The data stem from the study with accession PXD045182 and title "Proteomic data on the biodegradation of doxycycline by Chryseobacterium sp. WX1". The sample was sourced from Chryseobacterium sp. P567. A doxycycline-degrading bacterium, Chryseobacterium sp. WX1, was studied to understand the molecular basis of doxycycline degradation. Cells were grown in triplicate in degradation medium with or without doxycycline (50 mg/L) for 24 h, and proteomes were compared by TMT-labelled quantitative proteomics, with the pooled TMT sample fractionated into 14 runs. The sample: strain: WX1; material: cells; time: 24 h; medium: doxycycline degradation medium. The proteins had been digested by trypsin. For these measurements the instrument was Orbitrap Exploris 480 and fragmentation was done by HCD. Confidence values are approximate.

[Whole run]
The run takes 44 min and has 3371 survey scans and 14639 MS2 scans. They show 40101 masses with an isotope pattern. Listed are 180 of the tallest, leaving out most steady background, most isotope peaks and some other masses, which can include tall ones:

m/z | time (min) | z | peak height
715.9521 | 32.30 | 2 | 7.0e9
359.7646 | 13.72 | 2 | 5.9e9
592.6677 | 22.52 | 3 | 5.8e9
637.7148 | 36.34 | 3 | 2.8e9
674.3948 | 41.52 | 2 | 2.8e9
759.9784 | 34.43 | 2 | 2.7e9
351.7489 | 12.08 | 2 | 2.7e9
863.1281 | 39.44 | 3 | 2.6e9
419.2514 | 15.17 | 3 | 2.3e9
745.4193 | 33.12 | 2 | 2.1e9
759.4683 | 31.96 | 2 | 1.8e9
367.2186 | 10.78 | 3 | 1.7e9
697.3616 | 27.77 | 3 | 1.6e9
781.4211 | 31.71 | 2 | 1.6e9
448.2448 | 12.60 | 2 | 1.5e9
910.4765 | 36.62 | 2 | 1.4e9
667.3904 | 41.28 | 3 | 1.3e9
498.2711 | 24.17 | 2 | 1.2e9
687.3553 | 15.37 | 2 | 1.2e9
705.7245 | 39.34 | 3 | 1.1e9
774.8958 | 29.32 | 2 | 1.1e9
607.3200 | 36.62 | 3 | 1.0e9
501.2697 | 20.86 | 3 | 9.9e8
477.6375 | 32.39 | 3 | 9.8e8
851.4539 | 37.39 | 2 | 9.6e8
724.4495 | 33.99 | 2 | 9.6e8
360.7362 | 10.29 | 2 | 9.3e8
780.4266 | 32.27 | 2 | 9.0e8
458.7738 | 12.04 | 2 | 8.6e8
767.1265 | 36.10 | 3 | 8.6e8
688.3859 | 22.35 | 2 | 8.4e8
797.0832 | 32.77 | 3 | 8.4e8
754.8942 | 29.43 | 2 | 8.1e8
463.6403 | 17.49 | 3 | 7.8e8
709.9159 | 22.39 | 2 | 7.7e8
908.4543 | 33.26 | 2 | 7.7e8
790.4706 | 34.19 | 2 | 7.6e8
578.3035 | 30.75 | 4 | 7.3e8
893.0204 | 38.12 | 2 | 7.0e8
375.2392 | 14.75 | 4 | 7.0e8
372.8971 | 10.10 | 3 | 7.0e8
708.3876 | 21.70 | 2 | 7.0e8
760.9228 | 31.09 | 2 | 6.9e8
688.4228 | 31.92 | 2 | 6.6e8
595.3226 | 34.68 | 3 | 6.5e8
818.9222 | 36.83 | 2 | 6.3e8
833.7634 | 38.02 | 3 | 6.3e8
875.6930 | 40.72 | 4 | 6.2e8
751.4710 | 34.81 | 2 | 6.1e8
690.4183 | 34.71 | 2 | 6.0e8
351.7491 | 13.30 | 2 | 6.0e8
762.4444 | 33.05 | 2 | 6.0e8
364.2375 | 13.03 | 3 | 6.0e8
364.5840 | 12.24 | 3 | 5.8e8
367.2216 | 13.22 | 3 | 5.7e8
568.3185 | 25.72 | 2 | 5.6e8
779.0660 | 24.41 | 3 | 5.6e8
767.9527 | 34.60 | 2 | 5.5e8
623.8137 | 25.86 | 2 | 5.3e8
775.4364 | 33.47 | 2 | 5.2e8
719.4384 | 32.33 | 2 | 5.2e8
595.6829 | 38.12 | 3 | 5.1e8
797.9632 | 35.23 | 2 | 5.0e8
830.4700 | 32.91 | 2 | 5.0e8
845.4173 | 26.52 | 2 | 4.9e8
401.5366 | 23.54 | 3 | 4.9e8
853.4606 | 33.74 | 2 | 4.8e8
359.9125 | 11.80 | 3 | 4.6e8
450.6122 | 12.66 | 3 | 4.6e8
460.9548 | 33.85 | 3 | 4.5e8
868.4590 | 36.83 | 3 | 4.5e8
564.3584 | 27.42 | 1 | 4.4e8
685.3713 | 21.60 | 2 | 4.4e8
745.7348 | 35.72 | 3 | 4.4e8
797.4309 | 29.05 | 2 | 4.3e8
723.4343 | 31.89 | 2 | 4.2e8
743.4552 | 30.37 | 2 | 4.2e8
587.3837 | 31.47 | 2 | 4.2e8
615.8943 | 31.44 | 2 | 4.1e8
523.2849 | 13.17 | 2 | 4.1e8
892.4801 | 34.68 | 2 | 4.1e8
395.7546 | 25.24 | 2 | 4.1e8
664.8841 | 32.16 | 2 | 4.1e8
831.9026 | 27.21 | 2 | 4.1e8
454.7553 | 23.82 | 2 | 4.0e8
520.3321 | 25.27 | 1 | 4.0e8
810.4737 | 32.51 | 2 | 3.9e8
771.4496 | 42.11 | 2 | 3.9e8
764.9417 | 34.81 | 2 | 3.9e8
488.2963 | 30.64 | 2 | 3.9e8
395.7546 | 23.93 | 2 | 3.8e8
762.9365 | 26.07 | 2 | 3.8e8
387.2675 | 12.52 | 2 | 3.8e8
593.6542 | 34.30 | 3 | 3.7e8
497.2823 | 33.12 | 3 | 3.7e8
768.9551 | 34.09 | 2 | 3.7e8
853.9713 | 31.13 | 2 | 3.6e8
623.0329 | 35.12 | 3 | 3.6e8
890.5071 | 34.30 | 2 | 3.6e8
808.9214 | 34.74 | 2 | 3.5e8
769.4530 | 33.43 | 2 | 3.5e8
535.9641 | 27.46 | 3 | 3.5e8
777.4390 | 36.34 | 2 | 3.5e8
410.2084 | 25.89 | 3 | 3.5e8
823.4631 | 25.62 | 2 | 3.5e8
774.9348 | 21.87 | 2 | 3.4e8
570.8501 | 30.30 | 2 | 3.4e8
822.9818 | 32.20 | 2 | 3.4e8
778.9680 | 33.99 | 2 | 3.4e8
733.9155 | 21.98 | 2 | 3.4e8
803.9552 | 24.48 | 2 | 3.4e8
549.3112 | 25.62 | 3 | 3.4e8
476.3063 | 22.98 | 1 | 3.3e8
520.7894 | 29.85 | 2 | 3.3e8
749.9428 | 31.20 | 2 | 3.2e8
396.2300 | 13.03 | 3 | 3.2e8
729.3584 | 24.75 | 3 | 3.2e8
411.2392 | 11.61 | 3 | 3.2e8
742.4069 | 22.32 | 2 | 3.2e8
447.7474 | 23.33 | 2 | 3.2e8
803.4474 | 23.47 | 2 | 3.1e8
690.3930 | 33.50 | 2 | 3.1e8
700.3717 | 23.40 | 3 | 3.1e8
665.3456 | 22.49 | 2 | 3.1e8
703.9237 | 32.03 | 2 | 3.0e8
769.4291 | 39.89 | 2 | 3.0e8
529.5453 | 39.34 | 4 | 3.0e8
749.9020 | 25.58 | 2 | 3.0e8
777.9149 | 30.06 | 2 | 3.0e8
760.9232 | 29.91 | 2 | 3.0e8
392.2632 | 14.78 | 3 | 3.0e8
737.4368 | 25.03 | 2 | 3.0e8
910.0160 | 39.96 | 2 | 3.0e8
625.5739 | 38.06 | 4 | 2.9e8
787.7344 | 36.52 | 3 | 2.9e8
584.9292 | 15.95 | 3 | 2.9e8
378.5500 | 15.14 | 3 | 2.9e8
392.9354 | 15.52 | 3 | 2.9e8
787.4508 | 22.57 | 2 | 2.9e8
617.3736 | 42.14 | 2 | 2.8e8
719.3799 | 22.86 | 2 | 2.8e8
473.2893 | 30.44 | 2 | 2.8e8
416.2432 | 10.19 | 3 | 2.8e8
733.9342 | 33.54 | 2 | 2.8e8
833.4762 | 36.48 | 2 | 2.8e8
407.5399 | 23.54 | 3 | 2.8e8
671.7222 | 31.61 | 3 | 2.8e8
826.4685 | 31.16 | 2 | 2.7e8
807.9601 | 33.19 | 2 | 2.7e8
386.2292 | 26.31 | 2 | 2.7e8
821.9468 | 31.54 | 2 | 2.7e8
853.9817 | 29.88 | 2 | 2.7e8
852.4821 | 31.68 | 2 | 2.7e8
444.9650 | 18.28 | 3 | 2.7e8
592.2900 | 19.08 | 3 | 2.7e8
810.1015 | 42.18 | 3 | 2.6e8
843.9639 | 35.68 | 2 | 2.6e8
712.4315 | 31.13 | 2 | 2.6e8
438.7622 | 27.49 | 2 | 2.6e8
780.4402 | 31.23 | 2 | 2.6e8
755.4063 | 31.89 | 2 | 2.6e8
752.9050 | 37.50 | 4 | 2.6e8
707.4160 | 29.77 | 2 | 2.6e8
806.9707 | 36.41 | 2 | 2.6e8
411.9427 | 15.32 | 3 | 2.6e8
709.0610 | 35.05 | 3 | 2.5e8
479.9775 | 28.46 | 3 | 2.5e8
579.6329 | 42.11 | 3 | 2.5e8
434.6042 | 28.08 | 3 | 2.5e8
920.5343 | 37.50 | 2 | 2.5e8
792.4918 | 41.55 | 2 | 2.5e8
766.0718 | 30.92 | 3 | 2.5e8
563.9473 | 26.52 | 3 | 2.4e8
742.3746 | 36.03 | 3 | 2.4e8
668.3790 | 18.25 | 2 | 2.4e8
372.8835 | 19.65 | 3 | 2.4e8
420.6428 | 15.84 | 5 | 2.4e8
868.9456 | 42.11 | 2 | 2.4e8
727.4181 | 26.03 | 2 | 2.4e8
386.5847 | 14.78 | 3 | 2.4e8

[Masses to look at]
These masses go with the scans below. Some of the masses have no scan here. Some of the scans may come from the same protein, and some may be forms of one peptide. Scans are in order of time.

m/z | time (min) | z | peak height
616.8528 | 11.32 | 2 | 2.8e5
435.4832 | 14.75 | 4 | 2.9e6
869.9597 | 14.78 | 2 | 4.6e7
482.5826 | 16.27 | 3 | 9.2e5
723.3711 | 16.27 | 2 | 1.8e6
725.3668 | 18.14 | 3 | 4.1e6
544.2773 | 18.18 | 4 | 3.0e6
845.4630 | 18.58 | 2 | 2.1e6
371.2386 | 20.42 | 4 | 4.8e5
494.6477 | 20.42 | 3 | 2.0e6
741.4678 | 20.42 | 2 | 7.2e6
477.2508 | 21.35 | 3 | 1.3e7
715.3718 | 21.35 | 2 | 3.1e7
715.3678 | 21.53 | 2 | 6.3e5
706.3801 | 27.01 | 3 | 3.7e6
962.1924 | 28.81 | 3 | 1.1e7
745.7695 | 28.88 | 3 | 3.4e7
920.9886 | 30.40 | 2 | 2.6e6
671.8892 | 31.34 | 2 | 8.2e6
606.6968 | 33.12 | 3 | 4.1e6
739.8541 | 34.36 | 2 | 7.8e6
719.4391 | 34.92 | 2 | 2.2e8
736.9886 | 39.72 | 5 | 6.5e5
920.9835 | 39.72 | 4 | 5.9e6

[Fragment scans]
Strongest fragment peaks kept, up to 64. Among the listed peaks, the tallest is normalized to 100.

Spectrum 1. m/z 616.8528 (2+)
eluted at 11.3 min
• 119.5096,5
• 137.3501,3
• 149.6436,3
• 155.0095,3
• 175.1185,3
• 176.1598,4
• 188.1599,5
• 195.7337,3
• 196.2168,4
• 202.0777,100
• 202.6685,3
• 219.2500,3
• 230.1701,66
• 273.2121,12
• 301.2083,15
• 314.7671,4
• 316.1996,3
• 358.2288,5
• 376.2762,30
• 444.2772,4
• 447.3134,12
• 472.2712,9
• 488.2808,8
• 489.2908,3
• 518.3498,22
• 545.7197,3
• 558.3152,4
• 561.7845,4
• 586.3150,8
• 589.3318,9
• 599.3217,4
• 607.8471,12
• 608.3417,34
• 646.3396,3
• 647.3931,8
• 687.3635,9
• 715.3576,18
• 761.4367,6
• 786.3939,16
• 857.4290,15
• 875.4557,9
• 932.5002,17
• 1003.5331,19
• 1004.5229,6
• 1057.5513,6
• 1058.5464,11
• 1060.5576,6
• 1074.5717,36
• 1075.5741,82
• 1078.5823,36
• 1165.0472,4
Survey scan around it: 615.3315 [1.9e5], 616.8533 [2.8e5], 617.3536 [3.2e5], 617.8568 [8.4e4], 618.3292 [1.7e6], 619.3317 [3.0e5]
Rank 1: (tmt)-AGNNEAAK(tmt) (99%)
From: Tetratricopeptide repeat protein (EU348_01945, A0A411DI06, Chryseobacterium indologenes)
Identified fragments:
376.2762  y(1)
447.3134  y(2)
518.3498  y(3)
647.3931  y(4)
761.4367  y(5)
932.5002  y(7)
301.2083  b(1)
358.2288  b(2)
472.2712  b(3)
586.3150  b(4)
715.3576  b(5)
786.3939  b(6)
857.4290  b(7)
273.2121  a(1)
444.2772  a(3)
687.3635  a(5)
607.8471  parent-18^2+
608.3417  parent-17^2+
230.1701  tag ion

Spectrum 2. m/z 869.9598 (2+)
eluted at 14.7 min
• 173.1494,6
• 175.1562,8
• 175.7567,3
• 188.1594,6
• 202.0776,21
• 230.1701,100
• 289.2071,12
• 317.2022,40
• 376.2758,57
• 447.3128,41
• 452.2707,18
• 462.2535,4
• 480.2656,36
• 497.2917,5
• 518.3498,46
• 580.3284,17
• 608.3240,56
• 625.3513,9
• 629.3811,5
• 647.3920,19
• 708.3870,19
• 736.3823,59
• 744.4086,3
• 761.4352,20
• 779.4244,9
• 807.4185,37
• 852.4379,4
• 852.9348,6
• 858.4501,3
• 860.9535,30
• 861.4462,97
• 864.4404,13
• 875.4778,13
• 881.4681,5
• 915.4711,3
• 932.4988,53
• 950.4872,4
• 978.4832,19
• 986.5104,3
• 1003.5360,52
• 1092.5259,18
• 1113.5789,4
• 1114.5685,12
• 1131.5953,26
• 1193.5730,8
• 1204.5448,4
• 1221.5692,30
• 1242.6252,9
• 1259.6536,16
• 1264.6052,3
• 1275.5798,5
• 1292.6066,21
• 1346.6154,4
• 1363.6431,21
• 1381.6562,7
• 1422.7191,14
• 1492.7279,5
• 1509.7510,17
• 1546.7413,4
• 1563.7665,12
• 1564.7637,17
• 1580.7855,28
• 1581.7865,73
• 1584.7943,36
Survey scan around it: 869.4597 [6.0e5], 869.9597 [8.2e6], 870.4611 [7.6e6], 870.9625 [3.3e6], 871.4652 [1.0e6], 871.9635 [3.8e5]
Compared with scan 1, the neutral mass is about 506.21 Da heavier. Recurring here: scan 1's y(1), y(2), y(3), y(4), y(5) and y(7). Shifted by that mass: scan 1's b(1) to 807.4185 (b(5) here), b(2) to 864.4404 (b(6) here), b(3) to 978.4832 (b(7) here), b(4) to 1092.5259 (b(8) here), b(5) to 1221.5692 (b(9) here).
Rank 1: (tmt)-SYQQAGNNEAAK(tmt) (99%)
From: Tetratricopeptide repeat protein (EU348_01945, A0A411DI06, Chryseobacterium indologenes)
Identified fragments:
376.2758  y(1)
447.3128  y(2)
518.3498  y(3)
647.3920  y(4)
761.4352  y(5)
875.4778  y(6)
932.4988  y(7)
1003.5360  y(8)
1131.5953  y(9)
1259.6536  y(10)
1422.7191  y(11)
317.2022  b(1)
480.2656  b(2)
608.3240  b(3)
736.3823  b(4)
807.4185  b(5)
864.4404  b(6)
978.4832  b(7)
1092.5259  b(8)
1221.5692  b(9)
1292.6066  b(10)
1363.6431  b(11)
629.3811  y(4)-18
744.4086  y(5)-17
858.4501  y(6)-17
915.4711  y(7)-17
986.5104  y(8)-17
1113.5789  y(9)-18
1114.5685  y(9)-17
1242.6252  y(10)-17
462.2535  b(2)-18
1204.5448  b(9)-17
1275.5798  b(10)-17
1346.6154  b(11)-17
289.2071  a(1)
452.2707  a(2)
580.3284  a(3)
708.3870  a(4)
779.4244  a(5)
950.4872  a(7)
1193.5730  a(9)
1264.6052  a(10)
860.9535  parent-18^2+
861.4462  parent-17^2+
230.1701  tag ion

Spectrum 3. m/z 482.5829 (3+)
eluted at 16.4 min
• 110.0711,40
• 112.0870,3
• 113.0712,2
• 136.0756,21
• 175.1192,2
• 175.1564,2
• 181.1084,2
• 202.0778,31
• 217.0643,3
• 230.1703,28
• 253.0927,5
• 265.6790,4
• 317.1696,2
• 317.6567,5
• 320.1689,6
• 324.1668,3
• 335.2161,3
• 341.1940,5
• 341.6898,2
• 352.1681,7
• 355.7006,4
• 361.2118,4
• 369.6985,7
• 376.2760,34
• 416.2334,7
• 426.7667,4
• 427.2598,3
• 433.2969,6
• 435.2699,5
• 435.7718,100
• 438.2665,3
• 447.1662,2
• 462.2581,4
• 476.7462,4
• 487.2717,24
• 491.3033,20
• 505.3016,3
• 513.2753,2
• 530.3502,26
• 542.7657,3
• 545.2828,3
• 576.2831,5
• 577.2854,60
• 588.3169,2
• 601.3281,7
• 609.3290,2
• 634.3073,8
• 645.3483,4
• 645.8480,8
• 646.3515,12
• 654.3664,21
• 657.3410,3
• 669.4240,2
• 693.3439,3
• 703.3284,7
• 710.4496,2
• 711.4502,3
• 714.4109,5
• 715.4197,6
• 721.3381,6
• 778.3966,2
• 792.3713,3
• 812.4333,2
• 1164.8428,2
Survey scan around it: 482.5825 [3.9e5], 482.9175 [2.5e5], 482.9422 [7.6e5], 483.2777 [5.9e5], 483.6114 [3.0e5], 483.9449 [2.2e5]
Rank 1: (tmt)-GEAM(ox)SAYDK(tmt) (99%)
From: Tetratricopeptide repeat protein (EU348_01945, A0A411DI06, Chryseobacterium indologenes)
Identified fragments:
376.2760  y(1)
491.3033  y(2)
654.3664  y(3)
812.4333  y(5)
416.2334  b(2)
487.2717  b(3)
634.3073  b(4)
721.3381  b(5)
792.3713  b(6)
657.3410  b(5)-64
703.3284  b(5)-18
693.3439  a(5)
136.0756  Y immonium
230.1703  tag ion

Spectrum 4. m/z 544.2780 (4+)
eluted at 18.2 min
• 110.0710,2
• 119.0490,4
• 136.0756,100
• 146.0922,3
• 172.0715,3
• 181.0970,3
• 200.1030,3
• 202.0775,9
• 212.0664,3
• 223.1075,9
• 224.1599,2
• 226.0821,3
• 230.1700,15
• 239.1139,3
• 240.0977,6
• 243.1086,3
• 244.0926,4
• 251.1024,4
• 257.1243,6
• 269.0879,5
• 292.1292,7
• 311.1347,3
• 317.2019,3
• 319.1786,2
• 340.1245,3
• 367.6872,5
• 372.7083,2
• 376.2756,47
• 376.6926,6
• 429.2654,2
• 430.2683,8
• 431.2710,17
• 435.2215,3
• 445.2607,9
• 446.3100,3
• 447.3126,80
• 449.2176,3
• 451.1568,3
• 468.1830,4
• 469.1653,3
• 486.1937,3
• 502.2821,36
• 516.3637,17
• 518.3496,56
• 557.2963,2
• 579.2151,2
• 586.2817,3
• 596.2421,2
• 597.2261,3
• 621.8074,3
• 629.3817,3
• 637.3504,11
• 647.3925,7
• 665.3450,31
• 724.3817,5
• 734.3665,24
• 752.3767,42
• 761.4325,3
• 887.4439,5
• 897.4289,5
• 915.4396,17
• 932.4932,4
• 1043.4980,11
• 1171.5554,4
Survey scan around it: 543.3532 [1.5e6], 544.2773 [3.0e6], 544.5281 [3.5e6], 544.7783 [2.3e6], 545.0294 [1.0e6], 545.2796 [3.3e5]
Against scan 2, the neutral mass is about 435.18 Da heavier. Shared peaks include scan 2's b(1), y(1), y(2), y(3), y(4), y(5) and y(7). Moved by the same mass: that scan's b(2) to 915.4396 (b(6) here), b(3) to 1043.4980 (b(7) here), b(4) to 1171.5554 (b(8) here).
Rank 1: (tmt)-SQGYSYQQAGNNEAAK(tmt) (99%)
From: Tetratricopeptide repeat protein (EU348_01945, A0A411DI06, Chryseobacterium indologenes)
Identified fragments:
376.2756  y(1)
447.3126  y(2)
224.1599  y(2)^2+
518.3496  y(3)
647.3925  y(4)
761.4325  y(5)
932.4932  y(7)
317.2019  b(1)
445.2607  b(2)
502.2821  b(3)
665.3450  b(4)
752.3767  b(5)
915.4396  b(6)
1043.4980  b(7)
1171.5554  b(8)
629.3817  y(4)-18
372.7083  y(5)-17^2+
557.2963  y(9)-18^2+
734.3665  b(5)-18
897.4289  b(6)-18
637.3504  a(4)
724.3817  a(5)
887.4439  a(6)
172.0715  int. GN
200.1030  int. QA
223.1075  int. YS-28
226.0821  int. NE-18
243.1086  int. AGN
244.0926  int. NE
251.1024  int. YS
257.1243  int. QQ
292.1292  int. YQ
136.0756  Y immonium
230.1700  tag ion

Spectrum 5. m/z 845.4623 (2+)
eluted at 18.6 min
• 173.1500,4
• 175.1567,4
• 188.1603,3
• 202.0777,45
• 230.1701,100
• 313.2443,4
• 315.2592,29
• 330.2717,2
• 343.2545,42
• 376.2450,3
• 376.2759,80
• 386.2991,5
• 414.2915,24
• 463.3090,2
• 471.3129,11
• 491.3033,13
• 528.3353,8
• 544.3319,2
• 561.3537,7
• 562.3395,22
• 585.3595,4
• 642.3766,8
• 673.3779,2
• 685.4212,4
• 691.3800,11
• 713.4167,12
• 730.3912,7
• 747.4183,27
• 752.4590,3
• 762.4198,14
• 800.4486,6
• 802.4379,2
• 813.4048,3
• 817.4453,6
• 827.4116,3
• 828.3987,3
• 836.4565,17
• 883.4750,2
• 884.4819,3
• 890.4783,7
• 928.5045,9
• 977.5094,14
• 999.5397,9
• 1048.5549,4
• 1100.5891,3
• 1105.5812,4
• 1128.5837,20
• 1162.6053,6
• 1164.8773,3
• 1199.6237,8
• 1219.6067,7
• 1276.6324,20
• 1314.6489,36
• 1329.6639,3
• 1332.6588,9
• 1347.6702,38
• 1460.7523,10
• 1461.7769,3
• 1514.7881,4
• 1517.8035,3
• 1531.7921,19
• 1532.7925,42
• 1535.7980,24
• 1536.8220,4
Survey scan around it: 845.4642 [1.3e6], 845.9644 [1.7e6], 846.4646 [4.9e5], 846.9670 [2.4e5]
Rank 1: (tmt)-IAGGGGASQAEADK(tmt) (99%)
From: Tetratricopeptide repeat protein (EU348_01945, A0A411DI06, Chryseobacterium indologenes)
Identified fragments:
376.2759  y(1)
491.3033  y(2)
562.3395  y(3)
691.3800  y(4)
762.4198  y(5)
890.4783  y(6)
977.5094  y(7)
1048.5549  y(8)
1219.6067  y(11)
1276.6324  y(12)
1347.6702  y(13)
343.2545  b(1)
414.2915  b(2)
471.3129  b(3)
528.3353  b(4)
585.3595  b(5)
642.3766  b(6)
713.4167  b(7)
800.4486  b(8)
928.5045  b(9)
999.5397  b(10)
1128.5837  b(11)
1199.6237  b(12)
1314.6489  b(13)
544.3319  y(3)-18
673.3779  y(4)-18
1329.6639  y(13)-18
315.2592  a(1)
386.2991  a(2)
685.4212  a(7)
1100.5891  a(11)
836.4565  parent-18^2+
230.1701  tag ion

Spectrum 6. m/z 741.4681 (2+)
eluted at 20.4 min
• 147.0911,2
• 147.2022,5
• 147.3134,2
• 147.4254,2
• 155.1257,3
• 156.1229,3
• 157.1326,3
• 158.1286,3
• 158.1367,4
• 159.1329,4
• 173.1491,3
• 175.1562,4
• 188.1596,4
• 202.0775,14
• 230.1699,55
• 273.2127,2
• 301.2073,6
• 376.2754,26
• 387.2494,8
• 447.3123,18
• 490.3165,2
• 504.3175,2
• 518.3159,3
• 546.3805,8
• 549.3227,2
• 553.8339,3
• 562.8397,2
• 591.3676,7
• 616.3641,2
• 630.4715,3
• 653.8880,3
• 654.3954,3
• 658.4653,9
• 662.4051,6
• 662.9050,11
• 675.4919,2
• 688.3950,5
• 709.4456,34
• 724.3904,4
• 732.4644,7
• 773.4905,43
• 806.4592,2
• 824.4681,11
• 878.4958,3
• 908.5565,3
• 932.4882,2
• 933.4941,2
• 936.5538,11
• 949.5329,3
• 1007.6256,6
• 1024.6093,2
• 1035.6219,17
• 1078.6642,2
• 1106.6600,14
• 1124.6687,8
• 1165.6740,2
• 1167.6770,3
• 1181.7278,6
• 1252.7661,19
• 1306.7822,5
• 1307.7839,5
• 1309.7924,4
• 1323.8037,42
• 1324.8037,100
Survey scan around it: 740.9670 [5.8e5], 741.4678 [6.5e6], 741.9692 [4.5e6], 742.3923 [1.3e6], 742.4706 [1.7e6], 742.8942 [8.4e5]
Rank 1: (tmt)-AK(tmt)DYVAK(tmt) (99%)
From: Tetratricopeptide repeat protein (EU348_01945, A0A411DI06, Chryseobacterium indologenes)
Identified fragments:
376.2754  y(1)
447.3123  y(2)
546.3805  y(3)
709.4456  y(4)
824.4681  y(5)
1181.7278  y(6)
591.3676  y(6)^2+
301.2073  b(1)
658.4653  b(2)
773.4905  b(3)
936.5538  b(4)
1035.6219  b(5)
518.3159  b(5)^2+
1106.6600  b(6)
553.8339  b(6)^2+
806.4592  y(5)-18
273.2127  a(1)
630.4715  a(2)
908.5565  a(4)
1007.6256  a(5)
1078.6642  a(6)
732.4644  parent-18^2+
230.1699  tag ion

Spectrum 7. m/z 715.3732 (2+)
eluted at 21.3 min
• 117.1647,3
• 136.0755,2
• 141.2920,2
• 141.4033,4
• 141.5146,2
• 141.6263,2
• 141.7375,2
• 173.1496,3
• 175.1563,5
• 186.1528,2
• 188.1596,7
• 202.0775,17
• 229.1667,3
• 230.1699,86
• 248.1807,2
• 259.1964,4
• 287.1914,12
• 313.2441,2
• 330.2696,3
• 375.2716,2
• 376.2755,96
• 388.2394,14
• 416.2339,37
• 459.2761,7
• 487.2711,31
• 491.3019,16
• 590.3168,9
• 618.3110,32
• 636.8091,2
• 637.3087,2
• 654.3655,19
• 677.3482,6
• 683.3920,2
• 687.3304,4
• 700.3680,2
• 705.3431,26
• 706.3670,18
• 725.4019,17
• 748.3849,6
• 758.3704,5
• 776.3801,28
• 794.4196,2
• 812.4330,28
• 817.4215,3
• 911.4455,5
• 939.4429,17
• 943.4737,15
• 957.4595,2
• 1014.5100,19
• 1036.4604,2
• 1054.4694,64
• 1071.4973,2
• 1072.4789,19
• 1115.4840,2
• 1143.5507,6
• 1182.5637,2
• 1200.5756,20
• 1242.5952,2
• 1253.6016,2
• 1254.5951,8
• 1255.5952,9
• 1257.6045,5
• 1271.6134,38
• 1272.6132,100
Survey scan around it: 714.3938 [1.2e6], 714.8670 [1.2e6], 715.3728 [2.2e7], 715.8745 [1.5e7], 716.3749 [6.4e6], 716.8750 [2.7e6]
Relative to scan 3, the neutral mass is about 16.00 Da lighter. Shared peaks include scan 3's b(2), b(3), y(1), y(2), y(3) and y(5). Moved by the same mass: scan 3's b(4) to 618.3110, b(5) to 705.3431, b(6) to 776.3801.
Rank 1: (tmt)-GEAMSAYDK(tmt) (99%)
From: Tetratricopeptide repeat protein (EU348_01945, A0A411DI06, Chryseobacterium indologenes)
Identified fragments:
376.2755  y(1)
491.3019  y(2)
654.3655  y(3)
725.4019  y(4)
812.4330  y(5)
943.4737  y(6)
1014.5100  y(7)
1143.5507  y(8)
287.1914  b(1)
416.2339  b(2)
487.2711  b(3)
618.3110  b(4)
705.3431  b(5)
776.3801  b(6)
939.4429  b(7)
1054.4694  b(8)
794.4196  y(5)-18
687.3304  b(5)-18
758.3704  b(6)-18
1036.4604  b(8)-18
259.1964  a(1)
388.2394  a(2)
459.2761  a(3)
590.3168  a(4)
677.3482  a(5)
748.3849  a(6)
911.4455  a(7)
706.3670  parent-18^2+
136.0755  Y immonium
230.1699  tag ion

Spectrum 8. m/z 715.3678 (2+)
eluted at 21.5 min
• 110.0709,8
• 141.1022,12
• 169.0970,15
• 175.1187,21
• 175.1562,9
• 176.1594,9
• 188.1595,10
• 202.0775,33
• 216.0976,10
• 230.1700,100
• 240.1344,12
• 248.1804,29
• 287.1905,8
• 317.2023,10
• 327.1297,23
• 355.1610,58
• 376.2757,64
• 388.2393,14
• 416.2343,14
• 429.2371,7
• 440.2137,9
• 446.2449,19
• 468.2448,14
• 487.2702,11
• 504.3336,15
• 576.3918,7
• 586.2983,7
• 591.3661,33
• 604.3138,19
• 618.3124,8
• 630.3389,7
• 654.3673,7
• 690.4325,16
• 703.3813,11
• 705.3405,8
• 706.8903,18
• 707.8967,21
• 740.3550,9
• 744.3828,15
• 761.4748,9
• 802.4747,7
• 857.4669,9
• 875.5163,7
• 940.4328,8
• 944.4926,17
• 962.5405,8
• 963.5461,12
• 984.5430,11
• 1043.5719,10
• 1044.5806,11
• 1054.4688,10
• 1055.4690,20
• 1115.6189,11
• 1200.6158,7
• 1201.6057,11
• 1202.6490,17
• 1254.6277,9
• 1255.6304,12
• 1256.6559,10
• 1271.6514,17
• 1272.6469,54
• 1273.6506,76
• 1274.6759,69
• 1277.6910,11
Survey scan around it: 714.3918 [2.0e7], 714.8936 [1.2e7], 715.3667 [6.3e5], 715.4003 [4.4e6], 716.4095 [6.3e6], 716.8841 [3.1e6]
The same precursor as scan 7 and at about the same time. Shared peaks include that scan's b(1), b(2), b(3), b(4), b(5), b(8), y(1) and y(3).
Rank 1: (tmt)-GEAMSAYDK(tmt) (75%)
From: Tetratricopeptide repeat protein (EU348_01945, A0A411DI06, Chryseobacterium indologenes), if the peptide is right
Identified fragments:
376.2757  y(1)
654.3673  y(3)
287.1905  b(1)
416.2343  b(2)
487.2702  b(3)
618.3124  b(4)
705.3405  b(5)
1054.4688  b(8)
388.2393  a(2)
230.1700  tag ion

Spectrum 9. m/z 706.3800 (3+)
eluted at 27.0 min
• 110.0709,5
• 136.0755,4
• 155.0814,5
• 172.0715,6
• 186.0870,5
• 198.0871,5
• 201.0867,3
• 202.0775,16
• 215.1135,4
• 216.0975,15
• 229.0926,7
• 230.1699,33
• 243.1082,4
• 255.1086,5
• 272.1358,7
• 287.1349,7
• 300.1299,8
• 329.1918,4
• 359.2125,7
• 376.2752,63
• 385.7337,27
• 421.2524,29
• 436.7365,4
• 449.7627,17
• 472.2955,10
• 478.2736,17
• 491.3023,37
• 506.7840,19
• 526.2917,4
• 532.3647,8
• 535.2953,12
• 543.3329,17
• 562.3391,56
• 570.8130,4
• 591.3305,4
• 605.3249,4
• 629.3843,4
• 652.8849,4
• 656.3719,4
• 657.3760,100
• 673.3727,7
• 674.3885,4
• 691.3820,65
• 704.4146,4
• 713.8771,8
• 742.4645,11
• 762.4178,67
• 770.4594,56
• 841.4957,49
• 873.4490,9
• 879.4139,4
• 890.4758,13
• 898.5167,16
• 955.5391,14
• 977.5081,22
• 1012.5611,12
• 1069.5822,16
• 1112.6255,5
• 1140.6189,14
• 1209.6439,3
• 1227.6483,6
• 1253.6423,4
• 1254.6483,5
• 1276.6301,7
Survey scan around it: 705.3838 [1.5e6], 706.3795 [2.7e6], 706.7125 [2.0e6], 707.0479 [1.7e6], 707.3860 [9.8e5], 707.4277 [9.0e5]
Relative to scan 5, the neutral mass is about 427.21 Da heavier. The peaks in common include scan 5's y(1), y(2), y(3), y(4), y(5), y(6), y(7) and y(12). Shifted by that mass: that scan's b(1) to 770.4594 (b(5) here), b(2) to 841.4957 (b(6) here), b(3) to 898.5167 (b(7) here), b(4) to 955.5391 (b(8) here), b(5) to 1012.5611 (b(9) here).
Rank 1: (tmt)-ELANIAGGGGASQAEADK(tmt) (99%)
From: Tetratricopeptide repeat protein (EU348_01945, A0A411DI06, Chryseobacterium indologenes)
Identified fragments:
376.2752  y(1)
491.3023  y(2)
562.3391  y(3)
691.3820  y(4)
762.4178  y(5)
890.4758  y(6)
977.5081  y(7)
1276.6301  y(12)
359.2125  b(1)
472.2955  b(2)
543.3329  b(3)
657.3760  b(4)
770.4594  b(5)
841.4957  b(6)
898.5167  b(7)
955.5391  b(8)
1012.5611  b(9)
1069.5822  b(10)
1140.6189  b(11)
1227.6483  b(12)
673.3727  y(4)-18
873.4490  y(6)-17
436.7365  y(6)-18^2+
1209.6439  b(12)-18
629.3843  a(4)
742.4645  a(5)
1112.6255  a(11)
172.0715  int. GGG
186.0870  int. AN
198.0871  int. SQ-18
201.0867  int. AE
216.0975  int. SQ
229.0926  int. GGGG
243.1082  int. AGGG
287.1349  int. ASQ
230.1699  tag ion

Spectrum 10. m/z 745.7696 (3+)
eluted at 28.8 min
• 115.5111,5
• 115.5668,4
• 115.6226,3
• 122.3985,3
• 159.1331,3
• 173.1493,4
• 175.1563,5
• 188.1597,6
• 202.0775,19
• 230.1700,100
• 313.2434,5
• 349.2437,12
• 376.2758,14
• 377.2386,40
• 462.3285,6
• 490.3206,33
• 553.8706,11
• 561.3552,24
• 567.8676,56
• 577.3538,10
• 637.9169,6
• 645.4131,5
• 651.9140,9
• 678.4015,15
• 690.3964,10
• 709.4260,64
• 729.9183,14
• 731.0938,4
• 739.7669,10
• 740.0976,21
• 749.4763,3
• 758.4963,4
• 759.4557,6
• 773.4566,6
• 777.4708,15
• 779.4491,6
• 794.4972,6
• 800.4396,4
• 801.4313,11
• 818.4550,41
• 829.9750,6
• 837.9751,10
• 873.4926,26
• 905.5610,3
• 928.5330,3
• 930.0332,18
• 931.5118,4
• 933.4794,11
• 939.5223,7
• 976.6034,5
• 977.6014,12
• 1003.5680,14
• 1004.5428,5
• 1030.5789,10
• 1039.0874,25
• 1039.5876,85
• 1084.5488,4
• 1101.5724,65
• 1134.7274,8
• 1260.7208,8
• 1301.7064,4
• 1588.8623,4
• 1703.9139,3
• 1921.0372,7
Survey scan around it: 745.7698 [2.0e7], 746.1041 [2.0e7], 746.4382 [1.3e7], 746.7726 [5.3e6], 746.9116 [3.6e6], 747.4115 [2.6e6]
Rank 1: (tmt)-FISTVK(tmt)PADQEANK(tmt) (99%)
From: Tetratricopeptide repeat protein (EU348_01945, A0A411DI06, Chryseobacterium indologenes)
Identified fragments:
376.2758  y(1)
561.3552  y(3)
690.3964  y(4)
818.4550  y(5)
933.4794  y(6)
1101.5724  y(8)
729.9183  y(9)^2+
779.4491  y(10)^2+
829.9750  y(11)^2+
930.0332  y(13)^2+
377.2386  b(1)
490.3206  b(2)
577.3538  b(3)
678.4015  b(4)
777.4708  b(5)
1134.7274  b(6)
567.8676  b(6)^2+
651.9140  b(8)^2+
709.4260  b(9)^2+
773.4566  b(10)^2+
837.9751  b(11)^2+
873.4926  b(12)^2+
800.4396  y(5)-18
801.4313  y(5)-17
1084.5488  y(8)-17
759.4557  b(5)-18
349.2437  a(1)
462.3285  a(2)
749.4763  a(5)
739.7669  parent-18^3+
740.0976  parent-17^3+
645.4131  int. STVK(tmt)
230.1700  tag ion

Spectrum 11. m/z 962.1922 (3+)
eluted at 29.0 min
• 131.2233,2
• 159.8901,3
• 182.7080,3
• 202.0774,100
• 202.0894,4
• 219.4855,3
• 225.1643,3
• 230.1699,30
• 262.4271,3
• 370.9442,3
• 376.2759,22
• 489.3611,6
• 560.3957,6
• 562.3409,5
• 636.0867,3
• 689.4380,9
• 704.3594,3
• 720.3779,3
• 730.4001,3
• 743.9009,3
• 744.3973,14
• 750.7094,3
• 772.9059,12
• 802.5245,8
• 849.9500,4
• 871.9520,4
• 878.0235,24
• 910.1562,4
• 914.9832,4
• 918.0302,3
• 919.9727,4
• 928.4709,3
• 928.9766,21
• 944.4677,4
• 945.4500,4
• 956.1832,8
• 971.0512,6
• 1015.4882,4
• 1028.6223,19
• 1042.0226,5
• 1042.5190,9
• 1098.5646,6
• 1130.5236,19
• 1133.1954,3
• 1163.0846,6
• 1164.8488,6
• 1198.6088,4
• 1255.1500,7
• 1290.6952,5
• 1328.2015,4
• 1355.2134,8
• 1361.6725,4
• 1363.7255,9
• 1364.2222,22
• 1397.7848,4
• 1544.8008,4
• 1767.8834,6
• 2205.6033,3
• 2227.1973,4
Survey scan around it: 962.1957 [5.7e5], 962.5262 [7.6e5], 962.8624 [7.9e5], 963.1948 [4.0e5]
Rank 1: (tmt)-GGGGASQAEADK(tmt)GPTNPEIEALK(tmt) (99%)
From: Tetratricopeptide repeat protein (EU348_01945, A0A411DI06, Chryseobacterium indologenes)
Identified fragments:
376.2759  y(1)
489.3611  y(2)
560.3957  y(3)
689.4380  y(4)
802.5245  y(5)
1028.6223  y(7)
1397.7848  y(11)
878.0235  y(12)^2+
971.0512  y(14)^2+
944.4677  b(9)
1015.4882  b(10)
1130.5236  b(11)
1544.8008  b(13)
772.9059  b(13)^2+
871.9520  b(15)^2+
928.9766  b(16)^2+
1042.0226  b(18)^2+
1098.5646  b(19)^2+
1163.0846  b(20)^2+
1198.6088  b(21)^2+
1255.1500  b(22)^2+
1290.6952  y(22)-18^2+
919.9727  b(16)-18^2+
956.1832  parent-18^3+
230.1699  tag ion
1042.5190  b(18)^2+ 13C

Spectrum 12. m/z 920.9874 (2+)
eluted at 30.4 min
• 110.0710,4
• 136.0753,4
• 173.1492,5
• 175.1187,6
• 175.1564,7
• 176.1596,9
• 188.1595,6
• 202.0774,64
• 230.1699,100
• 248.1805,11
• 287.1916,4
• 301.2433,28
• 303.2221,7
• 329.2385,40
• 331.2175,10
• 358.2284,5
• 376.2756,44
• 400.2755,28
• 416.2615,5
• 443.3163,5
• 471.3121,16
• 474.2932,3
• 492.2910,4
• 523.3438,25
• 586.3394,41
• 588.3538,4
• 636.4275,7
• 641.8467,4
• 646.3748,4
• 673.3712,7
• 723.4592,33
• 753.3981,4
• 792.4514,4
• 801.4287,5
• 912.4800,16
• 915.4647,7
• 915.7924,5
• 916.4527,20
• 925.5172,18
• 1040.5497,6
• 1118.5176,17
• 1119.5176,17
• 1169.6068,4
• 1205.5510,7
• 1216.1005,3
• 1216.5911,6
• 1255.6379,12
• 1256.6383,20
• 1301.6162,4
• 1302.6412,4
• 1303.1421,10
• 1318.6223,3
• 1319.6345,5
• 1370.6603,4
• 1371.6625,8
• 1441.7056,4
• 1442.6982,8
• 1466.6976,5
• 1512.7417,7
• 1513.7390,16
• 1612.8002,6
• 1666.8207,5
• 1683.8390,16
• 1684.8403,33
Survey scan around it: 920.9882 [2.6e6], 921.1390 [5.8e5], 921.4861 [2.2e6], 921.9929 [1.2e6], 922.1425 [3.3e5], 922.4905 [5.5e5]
Rank 1: (tmt)-VAAN(deam)SQDSDSLFK(tmt) (99%)
From: Tetratricopeptide repeat protein (EU348_01945, A0A411DI06, Chryseobacterium indologenes)
Identified fragments:
376.2756  y(1)
523.3438  y(2)
636.4275  y(3)
723.4592  y(4)
925.5172  y(6)
1040.5497  y(7)
1255.6379  y(9)
1370.6603  y(10)
1441.7056  y(11)
1512.7417  y(12)
329.2385  b(1)
400.2755  b(2)
471.3121  b(3)
586.3394  b(4)
673.3712  b(5)
801.4287  b(6)
916.4527  b(7)
1118.5176  b(9)
1205.5510  b(10)
1318.6223  b(11)
1301.6162  b(11)-17
301.2433  a(1)
443.3163  a(3)
912.4800  parent-17^2+
230.1699  tag ion
1119.5176  b(9) 13C
1319.6345  b(11) 13C

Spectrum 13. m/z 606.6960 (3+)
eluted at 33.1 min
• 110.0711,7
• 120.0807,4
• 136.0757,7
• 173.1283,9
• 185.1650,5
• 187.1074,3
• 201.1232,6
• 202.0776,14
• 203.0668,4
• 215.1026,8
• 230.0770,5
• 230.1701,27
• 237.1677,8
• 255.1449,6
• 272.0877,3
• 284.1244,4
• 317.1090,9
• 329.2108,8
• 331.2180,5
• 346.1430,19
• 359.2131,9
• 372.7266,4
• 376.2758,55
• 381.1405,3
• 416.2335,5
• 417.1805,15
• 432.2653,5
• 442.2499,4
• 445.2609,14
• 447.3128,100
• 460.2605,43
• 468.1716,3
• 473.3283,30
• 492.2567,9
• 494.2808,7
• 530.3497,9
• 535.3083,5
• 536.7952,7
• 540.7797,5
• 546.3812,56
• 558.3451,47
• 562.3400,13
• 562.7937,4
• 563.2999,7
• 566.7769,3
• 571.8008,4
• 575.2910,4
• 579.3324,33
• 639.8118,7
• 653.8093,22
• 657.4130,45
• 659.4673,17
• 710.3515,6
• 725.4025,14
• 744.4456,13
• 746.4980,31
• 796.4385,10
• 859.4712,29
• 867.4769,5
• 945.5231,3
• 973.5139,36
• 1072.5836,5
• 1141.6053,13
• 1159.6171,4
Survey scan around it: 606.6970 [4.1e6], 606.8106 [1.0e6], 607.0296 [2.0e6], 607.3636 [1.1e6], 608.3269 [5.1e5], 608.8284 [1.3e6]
Rank 1: (tmt)-TNIVSDNVSLVAK(tmt) (99%)
From: Cytidylate kinase (cmk, A0A411DTR9, Chryseobacterium indologenes)
Identified fragments:
376.2758  y(1)
447.3128  y(2)
546.3812  y(3)
659.4673  y(4)
746.4980  y(5)
331.2180  b(1)
445.2609  b(2)
558.3451  b(3)
657.4130  b(4)
744.4456  b(5)
859.4712  b(6)
973.5139  b(7)
1072.5836  b(8)
1159.6171  b(9)
1141.6053  b(9)-18
530.3497  a(3)
945.5231  a(7)
173.1283  int. SL-28
187.1074  int. VS
201.1232  int. SL
203.0668  int. SD
230.0770  int. DN
317.1090  int. SDN
230.1701  tag ion

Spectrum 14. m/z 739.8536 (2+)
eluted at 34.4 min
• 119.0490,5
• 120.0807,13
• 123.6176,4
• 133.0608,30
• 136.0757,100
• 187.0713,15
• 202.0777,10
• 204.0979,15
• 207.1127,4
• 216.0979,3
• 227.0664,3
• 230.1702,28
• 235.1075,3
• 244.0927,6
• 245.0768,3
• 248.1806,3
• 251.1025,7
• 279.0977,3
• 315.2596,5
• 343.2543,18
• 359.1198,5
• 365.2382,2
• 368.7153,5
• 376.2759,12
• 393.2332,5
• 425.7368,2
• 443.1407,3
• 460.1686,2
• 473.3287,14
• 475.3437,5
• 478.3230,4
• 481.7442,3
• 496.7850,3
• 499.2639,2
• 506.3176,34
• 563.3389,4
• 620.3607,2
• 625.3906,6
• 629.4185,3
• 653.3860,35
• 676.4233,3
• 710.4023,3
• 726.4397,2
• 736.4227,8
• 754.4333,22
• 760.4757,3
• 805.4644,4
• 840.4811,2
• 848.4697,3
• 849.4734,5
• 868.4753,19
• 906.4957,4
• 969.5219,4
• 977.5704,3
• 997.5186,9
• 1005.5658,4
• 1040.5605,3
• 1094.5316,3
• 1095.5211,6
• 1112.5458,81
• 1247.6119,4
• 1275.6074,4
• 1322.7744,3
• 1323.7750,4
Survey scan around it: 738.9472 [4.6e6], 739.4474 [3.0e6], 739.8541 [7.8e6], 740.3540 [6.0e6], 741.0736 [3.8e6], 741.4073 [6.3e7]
Rank 1: (tmt)-LYFTNEDYAN (99%)
From: Tetratricopeptide repeat protein (EU348_01945, A0A411DI06, Chryseobacterium indologenes)
Identified fragments:
133.0608  y(1)
204.0979  y(2)
343.2543  b(1)
506.3176  b(2)
653.3860  b(3)
754.4333  b(4)
868.4753  b(5)
997.5186  b(6)
1112.5458  b(7)
1275.6074  b(8)
187.0713  y(2)-17
736.4227  b(4)-18
1094.5316  b(7)-18
1095.5211  b(7)-17
315.2596  a(1)
478.3230  a(2)
625.3906  a(3)
726.4397  a(4)
840.4811  a(5)
969.5219  a(6)
1247.6119  a(8)
207.1127  int. YA-28
216.0979  int. TN
227.0664  int. ED-18
235.1075  int. YA
244.0927  int. NE
245.0768  int. ED
251.1025  int. DY-28
279.0977  int. DY
359.1198  int. NED
460.1686  int. TNED
120.0807  F immonium
136.0757  Y immonium
230.1702  tag ion

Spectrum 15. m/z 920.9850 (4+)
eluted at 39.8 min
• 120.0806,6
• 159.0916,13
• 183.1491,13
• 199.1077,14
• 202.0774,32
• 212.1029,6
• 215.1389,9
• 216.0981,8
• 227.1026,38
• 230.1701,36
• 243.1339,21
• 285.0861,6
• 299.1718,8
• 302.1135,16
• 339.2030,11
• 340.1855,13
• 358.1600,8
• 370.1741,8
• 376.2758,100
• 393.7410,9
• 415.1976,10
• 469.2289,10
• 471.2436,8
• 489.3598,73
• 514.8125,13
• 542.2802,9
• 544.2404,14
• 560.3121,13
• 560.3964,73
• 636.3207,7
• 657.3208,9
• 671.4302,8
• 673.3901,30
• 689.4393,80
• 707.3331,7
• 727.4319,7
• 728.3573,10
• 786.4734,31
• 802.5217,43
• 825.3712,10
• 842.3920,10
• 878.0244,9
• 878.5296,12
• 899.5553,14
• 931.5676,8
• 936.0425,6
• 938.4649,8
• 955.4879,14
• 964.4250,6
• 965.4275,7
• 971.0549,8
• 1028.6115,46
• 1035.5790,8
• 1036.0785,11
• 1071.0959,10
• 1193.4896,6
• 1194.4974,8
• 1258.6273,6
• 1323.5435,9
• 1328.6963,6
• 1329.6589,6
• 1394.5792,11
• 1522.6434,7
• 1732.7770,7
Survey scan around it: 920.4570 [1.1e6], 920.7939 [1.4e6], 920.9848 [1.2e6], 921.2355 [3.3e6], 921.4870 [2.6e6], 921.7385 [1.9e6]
Compared with scan 11, the neutral mass is about 796.36 Da heavier. Shared peaks include scan 11's y(1), y(2), y(3), y(4), y(5), y(7), y(12)^2+ and y(14)^2+.
Rank 1: WDLELANIAGGGGASQAEADK(tmt)GPTNPEIEALK(tmt) (99%)
From: Tetratricopeptide repeat protein (EU348_01945, A0A411DI06, Chryseobacterium indologenes)
Identified fragments:
376.2758  y(1)
489.3598  y(2)
560.3964  y(3)
689.4393  y(4)
802.5217  y(5)
931.5676  y(6)
1028.6115  y(7)
514.8125  y(7)^2+
878.0244  y(12)^2+
971.0549  y(14)^2+
1035.5790  y(15)^2+
1071.0959  y(16)^2+
302.1135  b(2)
415.1976  b(3)
544.2404  b(4)
657.3208  b(5)
728.3573  b(6)
955.4879  b(8)
671.4302  y(4)-18
825.3712  b(7)-17
938.4649  b(8)-17
199.1077  int. PT
212.1029  int. NP
215.1389  int. LE-28
216.0981  int. SQ
227.1026  int. PE
243.1339  int. LE
299.1718  int. LAN
340.1855  int. PEI
358.1600  int. DLE
370.1741  int. GPTN
469.2289  int. PEIE
471.2436  int. DLEL
159.0916  W immonium
230.1701  tag ion
878.5296  y(12)^2+ 13C
1036.0785  y(15)^2+ 13C

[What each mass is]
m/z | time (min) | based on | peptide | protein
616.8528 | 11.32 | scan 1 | (tmt)-AGNNEAAK(tmt) | Tetratricopeptide repeat protein (A0A411DI06)
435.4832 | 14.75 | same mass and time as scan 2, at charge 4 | (tmt)-SYQQAGNNEAAK(tmt) | Tetratricopeptide repeat protein (A0A411DI06)
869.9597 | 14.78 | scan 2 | (tmt)-SYQQAGNNEAAK(tmt) | Tetratricopeptide repeat protein (A0A411DI06)
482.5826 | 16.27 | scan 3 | (tmt)-GEAM(ox)SAYDK(tmt) | Tetratricopeptide repeat protein (A0A411DI06)
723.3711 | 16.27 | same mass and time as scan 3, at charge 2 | (tmt)-GEAM(ox)SAYDK(tmt) | Tetratricopeptide repeat protein (A0A411DI06)
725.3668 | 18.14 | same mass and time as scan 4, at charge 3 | (tmt)-SQGYSYQQAGNNEAAK(tmt) | Tetratricopeptide repeat protein (A0A411DI06)
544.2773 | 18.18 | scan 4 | (tmt)-SQGYSYQQAGNNEAAK(tmt) | Tetratricopeptide repeat protein (A0A411DI06)
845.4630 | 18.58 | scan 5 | (tmt)-IAGGGGASQAEADK(tmt) | Tetratricopeptide repeat protein (A0A411DI06)
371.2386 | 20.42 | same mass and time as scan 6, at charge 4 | (tmt)-AK(tmt)DYVAK(tmt) | Tetratricopeptide repeat protein (A0A411DI06)
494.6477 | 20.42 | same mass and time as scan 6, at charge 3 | (tmt)-AK(tmt)DYVAK(tmt) | Tetratricopeptide repeat protein (A0A411DI06)
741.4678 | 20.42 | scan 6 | (tmt)-AK(tmt)DYVAK(tmt) | Tetratricopeptide repeat protein (A0A411DI06)
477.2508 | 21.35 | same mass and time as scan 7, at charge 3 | (tmt)-GEAMSAYDK(tmt) | Tetratricopeptide repeat protein (A0A411DI06)
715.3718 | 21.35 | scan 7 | (tmt)-GEAMSAYDK(tmt) | Tetratricopeptide repeat protein (A0A411DI06)
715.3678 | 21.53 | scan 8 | (tmt)-GEAMSAYDK(tmt) (uncertain) | Tetratricopeptide repeat protein (A0A411DI06), if the peptide is right
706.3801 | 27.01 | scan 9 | (tmt)-ELANIAGGGGASQAEADK(tmt) | Tetratricopeptide repeat protein (A0A411DI06)
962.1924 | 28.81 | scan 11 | (tmt)-GGGGASQAEADK(tmt)GPTNPEIEALK(tmt) | Tetratricopeptide repeat protein (A0A411DI06)
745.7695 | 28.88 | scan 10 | (tmt)-FISTVK(tmt)PADQEANK(tmt) | Tetratricopeptide repeat protein (A0A411DI06)
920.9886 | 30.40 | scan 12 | (tmt)-VAAN(deam)SQDSDSLFK(tmt) | Tetratricopeptide repeat protein (A0A411DI06)
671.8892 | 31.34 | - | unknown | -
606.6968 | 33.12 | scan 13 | (tmt)-TNIVSDNVSLVAK(tmt) | cmk
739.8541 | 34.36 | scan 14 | (tmt)-LYFTNEDYAN | Tetratricopeptide repeat protein (A0A411DI06)
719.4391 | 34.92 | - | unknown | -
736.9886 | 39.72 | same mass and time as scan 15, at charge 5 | WDLELANIAGGGGASQAEADK(tmt)GPTNPEIEALK(tmt) | Tetratricopeptide repeat protein (A0A411DI06)
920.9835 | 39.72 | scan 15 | WDLELANIAGGGGASQAEADK(tmt)GPTNPEIEALK(tmt) | Tetratricopeptide repeat protein (A0A411DI06)

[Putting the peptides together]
- Scans 1, 2, 3, 4, 5, 6, 7, 9, 10, 11, 12, 14 and 15: 12 peptides of Tetratricopeptide repeat protein (EU348_01945, A0A411DI06, Chryseobacterium indologenes). These scans cover residues 186-194, 280-289, 388-419, 422-434, 468-483, 489-502 and 524-530 of its 550 residues. Scan 8 may belong here too.